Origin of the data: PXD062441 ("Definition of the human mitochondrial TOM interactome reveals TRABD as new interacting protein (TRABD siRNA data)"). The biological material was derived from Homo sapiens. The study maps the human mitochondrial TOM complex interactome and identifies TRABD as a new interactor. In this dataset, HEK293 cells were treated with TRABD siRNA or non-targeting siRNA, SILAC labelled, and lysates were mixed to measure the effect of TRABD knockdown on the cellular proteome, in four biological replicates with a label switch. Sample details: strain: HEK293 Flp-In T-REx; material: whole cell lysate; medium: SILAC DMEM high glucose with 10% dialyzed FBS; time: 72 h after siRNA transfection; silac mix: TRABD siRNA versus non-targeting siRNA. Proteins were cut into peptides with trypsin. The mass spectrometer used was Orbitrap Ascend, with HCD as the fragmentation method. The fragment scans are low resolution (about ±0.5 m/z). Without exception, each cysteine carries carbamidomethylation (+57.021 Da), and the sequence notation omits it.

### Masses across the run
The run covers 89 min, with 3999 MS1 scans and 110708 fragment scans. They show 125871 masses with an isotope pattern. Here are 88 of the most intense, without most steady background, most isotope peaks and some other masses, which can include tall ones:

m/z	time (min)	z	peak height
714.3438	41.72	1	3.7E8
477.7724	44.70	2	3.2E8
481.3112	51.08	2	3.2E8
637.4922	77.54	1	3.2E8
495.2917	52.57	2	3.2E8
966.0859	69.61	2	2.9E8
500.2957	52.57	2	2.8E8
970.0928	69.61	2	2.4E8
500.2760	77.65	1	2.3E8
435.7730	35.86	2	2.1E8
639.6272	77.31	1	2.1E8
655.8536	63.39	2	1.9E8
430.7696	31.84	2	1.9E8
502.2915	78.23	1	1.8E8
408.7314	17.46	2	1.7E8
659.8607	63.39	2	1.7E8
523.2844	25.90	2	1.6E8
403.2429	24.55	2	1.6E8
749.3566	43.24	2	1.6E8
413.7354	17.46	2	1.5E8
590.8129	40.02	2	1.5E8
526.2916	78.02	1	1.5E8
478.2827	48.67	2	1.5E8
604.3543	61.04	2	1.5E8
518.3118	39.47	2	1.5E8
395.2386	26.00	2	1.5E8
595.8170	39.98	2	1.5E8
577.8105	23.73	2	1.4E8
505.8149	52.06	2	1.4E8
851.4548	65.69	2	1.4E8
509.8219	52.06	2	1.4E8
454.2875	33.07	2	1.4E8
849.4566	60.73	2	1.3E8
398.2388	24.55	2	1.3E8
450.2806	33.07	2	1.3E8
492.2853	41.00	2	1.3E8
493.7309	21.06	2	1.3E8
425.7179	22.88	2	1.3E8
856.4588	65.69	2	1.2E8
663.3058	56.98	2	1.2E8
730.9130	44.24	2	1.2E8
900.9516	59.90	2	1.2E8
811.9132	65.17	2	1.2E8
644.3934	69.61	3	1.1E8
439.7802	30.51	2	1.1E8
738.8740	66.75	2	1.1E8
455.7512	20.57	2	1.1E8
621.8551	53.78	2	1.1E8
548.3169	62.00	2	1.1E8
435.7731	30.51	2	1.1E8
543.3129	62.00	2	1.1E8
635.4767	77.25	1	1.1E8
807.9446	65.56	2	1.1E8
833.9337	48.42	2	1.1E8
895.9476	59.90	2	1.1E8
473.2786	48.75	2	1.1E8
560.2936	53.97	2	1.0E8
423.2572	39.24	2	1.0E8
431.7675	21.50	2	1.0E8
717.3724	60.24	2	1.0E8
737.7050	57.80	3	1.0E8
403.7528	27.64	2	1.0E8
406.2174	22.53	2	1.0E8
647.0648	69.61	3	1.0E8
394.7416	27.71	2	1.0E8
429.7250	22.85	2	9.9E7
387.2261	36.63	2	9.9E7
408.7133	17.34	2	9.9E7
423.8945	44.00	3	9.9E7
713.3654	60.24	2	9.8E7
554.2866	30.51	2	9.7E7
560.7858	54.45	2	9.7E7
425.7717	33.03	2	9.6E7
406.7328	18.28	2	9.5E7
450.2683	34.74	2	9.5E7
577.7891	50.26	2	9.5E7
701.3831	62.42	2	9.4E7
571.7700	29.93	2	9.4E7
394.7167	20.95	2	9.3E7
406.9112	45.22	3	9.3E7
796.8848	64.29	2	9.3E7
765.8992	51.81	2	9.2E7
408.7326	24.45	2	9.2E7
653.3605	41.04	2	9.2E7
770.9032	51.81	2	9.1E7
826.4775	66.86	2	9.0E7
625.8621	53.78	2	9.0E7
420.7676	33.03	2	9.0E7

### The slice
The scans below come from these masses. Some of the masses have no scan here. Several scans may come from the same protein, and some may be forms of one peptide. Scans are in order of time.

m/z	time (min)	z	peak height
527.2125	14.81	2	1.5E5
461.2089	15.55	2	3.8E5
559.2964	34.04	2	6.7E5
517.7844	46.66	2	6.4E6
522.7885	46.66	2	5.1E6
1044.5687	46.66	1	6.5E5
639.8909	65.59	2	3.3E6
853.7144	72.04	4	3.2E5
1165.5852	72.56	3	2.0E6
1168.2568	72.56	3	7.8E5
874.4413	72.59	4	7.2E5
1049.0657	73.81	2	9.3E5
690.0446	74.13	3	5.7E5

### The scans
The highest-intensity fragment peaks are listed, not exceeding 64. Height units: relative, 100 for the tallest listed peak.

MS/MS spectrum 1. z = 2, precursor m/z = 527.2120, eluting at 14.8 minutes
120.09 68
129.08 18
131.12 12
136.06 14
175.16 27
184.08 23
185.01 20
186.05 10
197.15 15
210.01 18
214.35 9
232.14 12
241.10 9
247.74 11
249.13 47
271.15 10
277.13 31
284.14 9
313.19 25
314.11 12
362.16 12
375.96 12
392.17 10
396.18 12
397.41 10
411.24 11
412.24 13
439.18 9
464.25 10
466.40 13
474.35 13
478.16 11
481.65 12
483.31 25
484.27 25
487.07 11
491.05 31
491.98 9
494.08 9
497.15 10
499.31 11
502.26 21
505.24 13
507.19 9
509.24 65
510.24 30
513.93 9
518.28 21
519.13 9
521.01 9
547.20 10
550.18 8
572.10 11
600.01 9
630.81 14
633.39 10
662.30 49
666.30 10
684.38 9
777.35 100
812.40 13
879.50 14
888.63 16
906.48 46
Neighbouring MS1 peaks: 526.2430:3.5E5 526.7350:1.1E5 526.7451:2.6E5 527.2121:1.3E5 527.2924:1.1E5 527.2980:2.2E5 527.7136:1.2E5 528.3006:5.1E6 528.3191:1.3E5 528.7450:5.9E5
Matches:
1. FEDCTSER(+10): secure
Source protein: Pre-mRNA-splicing factor ATP-dependent RNA helicase DHX16 (DHX16, O60231)
Peaks accounted for: 249.13 a2 | 277.13 b2 | 392.17 b3 | 502.26 y4 | 518.28 parent-H2O 2+ | 662.30 y5 | 777.35 y6 | 906.48 y7

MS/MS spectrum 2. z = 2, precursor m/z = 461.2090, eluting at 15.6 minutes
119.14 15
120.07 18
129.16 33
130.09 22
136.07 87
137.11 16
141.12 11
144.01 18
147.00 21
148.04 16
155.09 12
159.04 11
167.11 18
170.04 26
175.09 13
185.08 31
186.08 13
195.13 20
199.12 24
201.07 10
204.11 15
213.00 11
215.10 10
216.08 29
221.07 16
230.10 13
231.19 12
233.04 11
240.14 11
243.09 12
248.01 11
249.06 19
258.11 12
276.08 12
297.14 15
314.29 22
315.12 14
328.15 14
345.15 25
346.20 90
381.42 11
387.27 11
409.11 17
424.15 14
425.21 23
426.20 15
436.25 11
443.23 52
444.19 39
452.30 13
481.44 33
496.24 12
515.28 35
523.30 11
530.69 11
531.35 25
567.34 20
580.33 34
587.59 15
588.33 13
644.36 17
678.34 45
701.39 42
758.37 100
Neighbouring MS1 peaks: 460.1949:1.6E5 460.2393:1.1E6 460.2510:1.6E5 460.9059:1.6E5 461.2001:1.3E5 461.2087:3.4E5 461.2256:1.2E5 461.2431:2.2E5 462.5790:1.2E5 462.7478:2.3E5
Matches:
1. YGGEAQMR(+10): secure
Source protein: Nuclear pore complex protein Nup155 (NUP155, O75694)
Peaks accounted for: 167.11 y1-H2O | 185.08 y1 | 221.07 b2 | 258.11 y4 2+ | 452.30 parent-H2O 2+ | 515.28 y4 | 644.36 y5 | 701.39 y6 | 758.37 y7

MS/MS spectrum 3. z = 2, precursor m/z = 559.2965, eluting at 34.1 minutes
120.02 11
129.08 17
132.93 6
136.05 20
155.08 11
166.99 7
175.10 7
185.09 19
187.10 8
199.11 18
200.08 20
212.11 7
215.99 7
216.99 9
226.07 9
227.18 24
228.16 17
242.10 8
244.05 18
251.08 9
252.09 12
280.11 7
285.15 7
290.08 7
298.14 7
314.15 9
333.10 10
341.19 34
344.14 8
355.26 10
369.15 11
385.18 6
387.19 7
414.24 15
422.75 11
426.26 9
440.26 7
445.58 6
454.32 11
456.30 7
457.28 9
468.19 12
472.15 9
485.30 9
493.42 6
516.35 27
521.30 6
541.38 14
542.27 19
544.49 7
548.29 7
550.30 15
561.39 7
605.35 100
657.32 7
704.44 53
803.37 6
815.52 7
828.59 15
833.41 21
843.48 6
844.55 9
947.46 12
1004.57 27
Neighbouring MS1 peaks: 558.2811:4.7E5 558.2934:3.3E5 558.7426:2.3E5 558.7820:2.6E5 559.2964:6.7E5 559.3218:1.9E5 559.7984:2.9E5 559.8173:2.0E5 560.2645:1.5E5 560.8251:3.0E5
Matches:
1. LGNEVGYSIR(+10): secure
Source protein: Pre-mRNA-splicing factor ATP-dependent RNA helicase DHX16 (DHX16, O60231)
Peaks accounted for: 136.05 immonium Y | 185.09 y1 | 285.15 b3 | 298.14 y2 | 385.18 y3 | 414.24 b4 | 485.30 a5 | 542.27 a6 | 548.29 y4 | 550.30 parent-H2O 2+ | 605.35 y5 | 704.44 y6 | 803.37 b8-NH3 | 815.52 y7-H2O | 833.41 y7 | 947.46 y8 | 1004.57 y9

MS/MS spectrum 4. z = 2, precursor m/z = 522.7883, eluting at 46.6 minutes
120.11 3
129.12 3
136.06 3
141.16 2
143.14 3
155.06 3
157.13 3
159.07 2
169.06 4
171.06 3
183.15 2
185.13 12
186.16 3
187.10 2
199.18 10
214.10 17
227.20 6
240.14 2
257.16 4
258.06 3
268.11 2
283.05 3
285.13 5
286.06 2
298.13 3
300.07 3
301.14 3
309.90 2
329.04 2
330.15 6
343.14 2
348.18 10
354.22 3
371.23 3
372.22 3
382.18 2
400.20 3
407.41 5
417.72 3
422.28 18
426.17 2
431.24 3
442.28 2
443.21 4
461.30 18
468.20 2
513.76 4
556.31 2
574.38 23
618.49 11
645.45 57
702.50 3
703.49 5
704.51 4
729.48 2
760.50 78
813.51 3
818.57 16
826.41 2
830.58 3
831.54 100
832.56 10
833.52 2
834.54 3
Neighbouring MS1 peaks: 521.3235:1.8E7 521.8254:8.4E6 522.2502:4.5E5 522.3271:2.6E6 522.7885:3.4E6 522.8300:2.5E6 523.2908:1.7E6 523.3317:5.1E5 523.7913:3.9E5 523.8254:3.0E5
Matches:
1. GGVADALLYR(+10): secure
Source protein: Cytochrome c oxidase subunit 7A2, mitochondrial (COX7A2, P14406)
Peaks accounted for: 136.06 immonium Y | 185.13 y1 | 214.10 b3 | 257.16 a4 | 285.13 b4 | 330.15 y2-H2O | 348.18 y2 | 382.18 b5-H2O | 400.20 b5 | 461.30 y3 | 574.38 y4 | 645.45 y5 | 760.50 y6 | 813.51 y7-H2O | 831.54 y7 | 832.56 y7 iso1

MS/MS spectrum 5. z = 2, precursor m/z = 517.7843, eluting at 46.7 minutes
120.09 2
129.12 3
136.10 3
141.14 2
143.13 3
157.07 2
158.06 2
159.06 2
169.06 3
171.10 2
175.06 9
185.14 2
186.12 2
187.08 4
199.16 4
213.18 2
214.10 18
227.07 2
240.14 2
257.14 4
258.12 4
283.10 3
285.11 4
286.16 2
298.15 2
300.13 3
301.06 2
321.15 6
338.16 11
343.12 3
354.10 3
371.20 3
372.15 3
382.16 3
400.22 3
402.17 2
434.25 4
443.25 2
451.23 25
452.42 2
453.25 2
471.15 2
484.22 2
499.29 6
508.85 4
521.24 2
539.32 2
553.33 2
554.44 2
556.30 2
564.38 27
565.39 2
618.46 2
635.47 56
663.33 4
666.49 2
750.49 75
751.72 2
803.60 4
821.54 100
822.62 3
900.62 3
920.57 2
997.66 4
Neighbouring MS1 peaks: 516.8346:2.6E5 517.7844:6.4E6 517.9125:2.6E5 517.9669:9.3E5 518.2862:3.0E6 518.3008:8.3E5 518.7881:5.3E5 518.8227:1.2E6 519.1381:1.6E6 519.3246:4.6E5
Compared with scan 4, this peptide measures about 10.01 Da lighter. Shared peaks include scan 4's b3, b4 and b5. Shifted by that mass: that scan's y1 to 175.06, y2 to 338.16, y3 to 451.23, y4 to 564.38, y5 to 635.47.
Matches:
1. GGVADALLYR: secure
Source protein: Cytochrome c oxidase subunit 7A2, mitochondrial (COX7A2, P14406)
Peaks accounted for: 136.10 immonium Y | 157.07 y1-H2O | 175.06 y1 | 214.10 b3 | 257.14 a4 | 285.11 b4 | 321.15 y2-NH3 | 338.16 y2 | 372.15 a5 | 382.16 b5-H2O | 400.22 b5 | 434.25 y3-NH3 | 451.23 y3 | 452.42 y3 iso1 | 508.85 parent-H2O 2+ | 564.38 y4 | 565.39 y4 iso1 | 635.47 y5 | 750.49 y6 | 803.60 y7-H2O | 821.54 y7 | 822.62 y7 iso1 | 920.57 y8

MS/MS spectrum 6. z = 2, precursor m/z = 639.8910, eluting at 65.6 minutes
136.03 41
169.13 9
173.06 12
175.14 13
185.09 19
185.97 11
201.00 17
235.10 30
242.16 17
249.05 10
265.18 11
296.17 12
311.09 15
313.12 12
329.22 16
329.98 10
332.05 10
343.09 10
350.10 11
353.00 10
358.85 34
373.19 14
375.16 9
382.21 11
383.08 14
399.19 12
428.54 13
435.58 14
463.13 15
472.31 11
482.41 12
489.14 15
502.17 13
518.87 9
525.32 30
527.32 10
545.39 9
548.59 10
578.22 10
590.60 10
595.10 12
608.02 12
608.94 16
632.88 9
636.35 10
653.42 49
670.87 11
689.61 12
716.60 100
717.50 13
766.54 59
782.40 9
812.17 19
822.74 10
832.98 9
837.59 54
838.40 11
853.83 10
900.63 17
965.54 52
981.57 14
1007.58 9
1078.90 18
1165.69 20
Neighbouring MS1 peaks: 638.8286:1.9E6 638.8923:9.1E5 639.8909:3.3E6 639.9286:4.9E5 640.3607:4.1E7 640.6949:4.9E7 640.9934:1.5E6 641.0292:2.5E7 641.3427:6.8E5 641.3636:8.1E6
Matches:
1. ISLQAIQQLVR(+10): secure
Source protein: Nuclear pore complex protein Nup155 (NUP155, O75694)
Peaks accounted for: 173.06 a2 | 185.09 y1 | 201.00 b2 | 296.17 b3-H2O | 525.32 y4 | 636.35 y5-NH3 | 653.42 y5 | 766.54 y6 | 837.59 y7 | 838.40 y7 iso1 | 965.54 y8 | 1165.69 y10

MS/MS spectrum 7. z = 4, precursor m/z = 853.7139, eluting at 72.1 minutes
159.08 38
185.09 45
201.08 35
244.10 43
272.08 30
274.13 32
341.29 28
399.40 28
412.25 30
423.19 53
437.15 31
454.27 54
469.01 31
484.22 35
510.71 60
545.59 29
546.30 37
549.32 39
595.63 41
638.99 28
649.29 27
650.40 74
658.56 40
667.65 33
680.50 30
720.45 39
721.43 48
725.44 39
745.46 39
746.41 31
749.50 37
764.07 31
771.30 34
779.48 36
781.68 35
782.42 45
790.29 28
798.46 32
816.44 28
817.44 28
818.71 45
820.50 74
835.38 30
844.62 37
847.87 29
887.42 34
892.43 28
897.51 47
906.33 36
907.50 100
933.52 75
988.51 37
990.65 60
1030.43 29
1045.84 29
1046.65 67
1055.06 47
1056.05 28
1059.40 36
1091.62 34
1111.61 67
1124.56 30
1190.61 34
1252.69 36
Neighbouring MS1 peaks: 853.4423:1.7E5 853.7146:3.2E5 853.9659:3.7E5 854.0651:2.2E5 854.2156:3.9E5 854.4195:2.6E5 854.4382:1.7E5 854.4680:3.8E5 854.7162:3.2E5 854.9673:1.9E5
Matches:
1. SVFK(+8)PIVQIAVIENSESLDCQLLAVTHAGVR(+10): secure
Source protein: Nuclear pore complex protein Nup155 (NUP155, O75694)
Peaks accounted for: 159.08 a2 | 185.09 y1 | 341.29 y3 | 412.25 y4 | 454.27 b8 2+ | 546.30 b10 2+ | 549.32 y5 | 650.40 y6 | 680.50 b6 | 749.50 y7 | 779.48 b7 | 816.44 y15-H2O 2+ | 820.50 y8 | 907.50 b8 | 933.52 y9 | 990.65 y18 2+ | 1046.65 y10 | 1055.06 y19 2+ | 1091.62 b10 | 1111.61 y20 2+

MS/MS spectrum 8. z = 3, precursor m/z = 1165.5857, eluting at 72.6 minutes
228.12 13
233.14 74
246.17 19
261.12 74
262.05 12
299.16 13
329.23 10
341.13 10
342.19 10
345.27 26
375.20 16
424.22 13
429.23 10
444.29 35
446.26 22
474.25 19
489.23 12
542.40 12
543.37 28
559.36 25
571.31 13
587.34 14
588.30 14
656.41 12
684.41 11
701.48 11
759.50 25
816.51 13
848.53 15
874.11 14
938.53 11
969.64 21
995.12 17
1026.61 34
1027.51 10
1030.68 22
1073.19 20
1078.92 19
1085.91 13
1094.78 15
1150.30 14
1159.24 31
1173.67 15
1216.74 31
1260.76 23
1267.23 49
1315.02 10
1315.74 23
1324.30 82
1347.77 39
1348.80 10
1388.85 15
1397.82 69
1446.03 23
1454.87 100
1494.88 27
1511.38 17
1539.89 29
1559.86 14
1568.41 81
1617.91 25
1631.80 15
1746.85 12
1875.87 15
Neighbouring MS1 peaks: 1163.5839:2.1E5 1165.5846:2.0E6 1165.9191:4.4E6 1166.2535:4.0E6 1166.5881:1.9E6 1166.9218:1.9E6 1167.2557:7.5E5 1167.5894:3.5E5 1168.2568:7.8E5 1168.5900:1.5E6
Matches:
1. LFVGGLNFNTDEQALEDHFSSFGPISEVVVVK: secure
Source protein: RNA-binding protein 3 (RBM3, P98179)
Peaks accounted for: 228.12 y2-H2O | 233.14 a2 | 246.17 y2 | 261.12 b2 | 345.27 y3 | 444.29 y4 | 446.26 a5 | 474.25 b5 | 543.37 y5 | 559.36 a6 | 587.34 b6 | 684.41 b7-NH3 | 701.48 b7 | 759.50 y7 | 816.51 y15 2+ | 848.53 b8 | 874.11 y16 2+ | 938.53 y17 2+ | 969.64 y9 | 995.12 y18 2+ | 1026.61 y10 | 1027.51 y10 iso1 | 1030.68 y19 2+ | 1078.92 y30 3+ | 1094.78 y20 2+ | 1150.30 y21-H2O 2+ | 1159.24 y21 2+ | 1173.67 y11 | 1216.74 y22 2+ | 1260.76 y12 | 1267.23 y23 2+ | 1324.30 y24 2+ | 1347.77 y13 | 1348.80 y13 iso1 | 1388.85 y25-H2O 2+ | 1397.82 y25 2+ | 1454.87 y26 2+ | 1494.88 y14 | 1511.38 y27 2+ | 1539.89 y28 2+ | 1568.41 y29 2+ | 1617.91 y30 2+ | 1631.80 y15 | 1746.85 y16 | 1875.87 y17

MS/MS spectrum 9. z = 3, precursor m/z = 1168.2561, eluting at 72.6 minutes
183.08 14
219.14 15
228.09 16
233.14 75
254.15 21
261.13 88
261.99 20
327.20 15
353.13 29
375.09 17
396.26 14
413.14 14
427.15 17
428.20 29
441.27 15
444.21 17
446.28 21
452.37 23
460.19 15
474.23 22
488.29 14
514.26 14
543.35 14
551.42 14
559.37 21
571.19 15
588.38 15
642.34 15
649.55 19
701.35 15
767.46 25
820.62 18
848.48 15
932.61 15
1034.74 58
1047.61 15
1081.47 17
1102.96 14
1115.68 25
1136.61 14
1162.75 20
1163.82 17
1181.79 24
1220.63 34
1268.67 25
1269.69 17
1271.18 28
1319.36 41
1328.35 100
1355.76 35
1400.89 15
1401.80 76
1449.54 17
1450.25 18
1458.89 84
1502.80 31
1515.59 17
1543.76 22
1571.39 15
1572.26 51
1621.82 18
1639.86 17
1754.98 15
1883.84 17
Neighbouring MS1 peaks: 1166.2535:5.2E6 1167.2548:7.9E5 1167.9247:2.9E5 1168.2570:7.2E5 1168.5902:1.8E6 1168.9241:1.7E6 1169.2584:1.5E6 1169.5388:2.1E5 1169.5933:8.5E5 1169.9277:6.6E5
Against scan 8, the neutral mass is about 8.01 Da heavier. The peaks in common include scan 8's b2, b5, b7 and b8. Shifted by that mass: that scan's y2 to 254.15, y3 to 353.13, y4 to 452.37, y5 to 551.42, y7 to 767.46.
Matches:
1. LFVGGLNFNTDEQALEDHFSSFGPISEVVVVK(+8): secure
Source protein: RNA-binding protein 3 (RBM3, P98179)
Peaks accounted for: 233.14 a2 | 254.15 y2 | 261.13 b2 | 353.13 y3 | 446.28 a5 | 452.37 y4 | 474.23 b5 | 551.42 y5 | 559.37 a6 | 701.35 b7 | 767.46 y7 | 820.62 y15 2+ | 848.48 b8 | 932.61 b17 2+ | 1034.74 y19 2+ or y10 | 1081.47 y30 3+ | 1181.79 y11 | 1220.63 y22 2+ | 1268.67 y12 | 1269.69 y12 iso1 | 1271.18 y23 2+ | 1319.36 y24-H2O 2+ | 1328.35 y24 2+ | 1355.76 y13 | 1401.80 y25 2+ | 1458.89 y26 2+ | 1502.80 y14 | 1515.59 y27 2+ | 1543.76 y28 2+ | 1572.26 y29 2+ | 1621.82 y30 2+ or y15-H2O | 1639.86 y15 | 1754.98 y16 | 1883.84 y17

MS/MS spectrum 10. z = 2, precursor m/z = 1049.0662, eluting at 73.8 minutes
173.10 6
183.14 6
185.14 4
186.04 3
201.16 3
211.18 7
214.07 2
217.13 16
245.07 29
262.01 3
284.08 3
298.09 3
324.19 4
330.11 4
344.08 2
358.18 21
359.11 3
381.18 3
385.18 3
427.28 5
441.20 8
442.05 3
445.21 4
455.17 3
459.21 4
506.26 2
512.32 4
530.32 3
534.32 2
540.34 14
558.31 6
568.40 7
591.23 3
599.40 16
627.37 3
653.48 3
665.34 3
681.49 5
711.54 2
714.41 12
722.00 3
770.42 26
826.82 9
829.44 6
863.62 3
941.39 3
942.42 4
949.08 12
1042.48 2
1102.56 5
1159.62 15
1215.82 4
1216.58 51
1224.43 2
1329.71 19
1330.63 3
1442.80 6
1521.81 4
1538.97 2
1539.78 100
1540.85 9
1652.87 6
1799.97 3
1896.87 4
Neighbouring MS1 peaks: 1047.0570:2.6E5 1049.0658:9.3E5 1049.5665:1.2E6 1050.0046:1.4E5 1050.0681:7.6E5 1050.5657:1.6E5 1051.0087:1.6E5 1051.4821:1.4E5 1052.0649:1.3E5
Matches:
1. TVPFLPLLGGCIDDTILSR(+10): secure
Source protein: Large ribosomal subunit protein uL10m (MRPL10, Q7Z7H8)
Peaks accounted for: 173.10 a2 | 183.14 b2-H2O | 185.14 y1 | 201.16 b2 | 298.09 b3 | 385.18 y3 | 427.28 b4-H2O | 445.21 b4 | 530.32 a5 | 540.34 b5-H2O | 558.31 b5 | 599.40 y5 | 627.37 a6 | 665.34 y12 2+ | 714.41 y6 | 722.00 y13 2+ | 770.42 y14 2+ | 826.82 y15 2+ | 829.44 y7 | 863.62 b8-H2O | 942.42 y8 | 949.08 y17 2+ | 1102.56 y9 | 1159.62 y10 | 1216.58 y11 | 1329.71 y12 | 1330.63 y12 iso1 | 1442.80 y13 | 1521.81 y14-H2O | 1539.78 y14 | 1540.85 y14 iso1 | 1652.87 y15 | 1799.97 y16 | 1896.87 y17

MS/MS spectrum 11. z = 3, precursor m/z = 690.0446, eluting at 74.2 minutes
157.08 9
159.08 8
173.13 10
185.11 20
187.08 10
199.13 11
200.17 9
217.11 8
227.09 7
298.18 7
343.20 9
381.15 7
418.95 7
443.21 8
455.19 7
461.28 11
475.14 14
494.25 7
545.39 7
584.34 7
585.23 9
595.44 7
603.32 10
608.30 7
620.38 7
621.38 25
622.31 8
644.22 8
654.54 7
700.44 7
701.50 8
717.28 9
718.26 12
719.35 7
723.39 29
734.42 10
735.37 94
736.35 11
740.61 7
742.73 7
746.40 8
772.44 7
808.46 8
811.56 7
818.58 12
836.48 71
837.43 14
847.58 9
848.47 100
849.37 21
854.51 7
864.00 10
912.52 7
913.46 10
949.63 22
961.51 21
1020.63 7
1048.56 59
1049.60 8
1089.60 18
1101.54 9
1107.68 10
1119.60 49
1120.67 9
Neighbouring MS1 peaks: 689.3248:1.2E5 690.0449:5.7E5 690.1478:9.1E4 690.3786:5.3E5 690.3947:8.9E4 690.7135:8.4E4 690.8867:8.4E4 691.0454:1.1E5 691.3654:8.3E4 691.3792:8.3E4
Matches:
1. DK(+8)ELTGALIASLINCYIR(+10): secure
Source protein: Nuclear pore complex protein Nup155 (NUP155, O75694)
Peaks accounted for: 185.11 y1 | 298.18 y2 | 381.15 b3 | 418.95 b8 2+ | 443.21 y3-H2O | 461.28 y3 | 494.25 b4 | 545.39 b11-H2O 2+ | 595.44 b5 | 603.32 y4-H2O | 621.38 y4 | 622.31 y4 iso1 | 717.28 y5-H2O | 718.26 y5-NH3 | 719.35 y5-NH3 iso1 | 723.39 b7 | 735.37 y5 | 736.35 y5 iso1 | 808.46 a8 | 836.48 b8 | 837.43 b8 iso1 | 848.47 y6 | 849.37 y6 iso1 | 949.63 b9 | 961.51 y7 | 1020.63 b10 | 1048.56 y8 | 1049.60 y8 iso1 | 1089.60 b11-H2O | 1107.68 b11 | 1119.60 y9 | 1120.67 y9 iso1

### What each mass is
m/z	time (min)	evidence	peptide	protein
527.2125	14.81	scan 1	FEDCTSER(+10)	DHX16
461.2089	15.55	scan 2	YGGEAQMR(+10)	NUP155
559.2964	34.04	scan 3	LGNEVGYSIR(+10)	DHX16
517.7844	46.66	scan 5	GGVADALLYR	COX7A2
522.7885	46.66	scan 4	GGVADALLYR(+10)	COX7A2
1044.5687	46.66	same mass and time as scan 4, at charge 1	GGVADALLYR(+10)	COX7A2
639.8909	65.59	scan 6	ISLQAIQQLVR(+10)	NUP155
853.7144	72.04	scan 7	SVFK(+8)PIVQIAVIENSESLDCQLLAVTHAGVR(+10)	NUP155
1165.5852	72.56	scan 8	LFVGGLNFNTDEQALEDHFSSFGPISEVVVVK	RBM3
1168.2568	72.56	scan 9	LFVGGLNFNTDEQALEDHFSSFGPISEVVVVK(+8)	RBM3
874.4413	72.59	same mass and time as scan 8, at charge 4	LFVGGLNFNTDEQALEDHFSSFGPISEVVVVK	RBM3
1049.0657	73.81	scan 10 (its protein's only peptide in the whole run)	TVPFLPLLGGCIDDTILSR(+10)	MRPL10 (rests on one peptide)
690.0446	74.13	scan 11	DK(+8)ELTGALIASLINCYIR(+10)	NUP155

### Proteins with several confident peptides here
- Scans 1 and 3: 2 peptides of Pre-mRNA-splicing factor ATP-dependent RNA helicase DHX16 (DHX16, O60231). These scans cover residues 473-490 of its 1041 residues.
- Scans 2, 6, 7 and 11: 4 peptides of Nuclear pore complex protein Nup155 (NUP155, O75694). These scans cover residues 337-367, 576-583, 776-786 and 830-847 of its 1391 residues.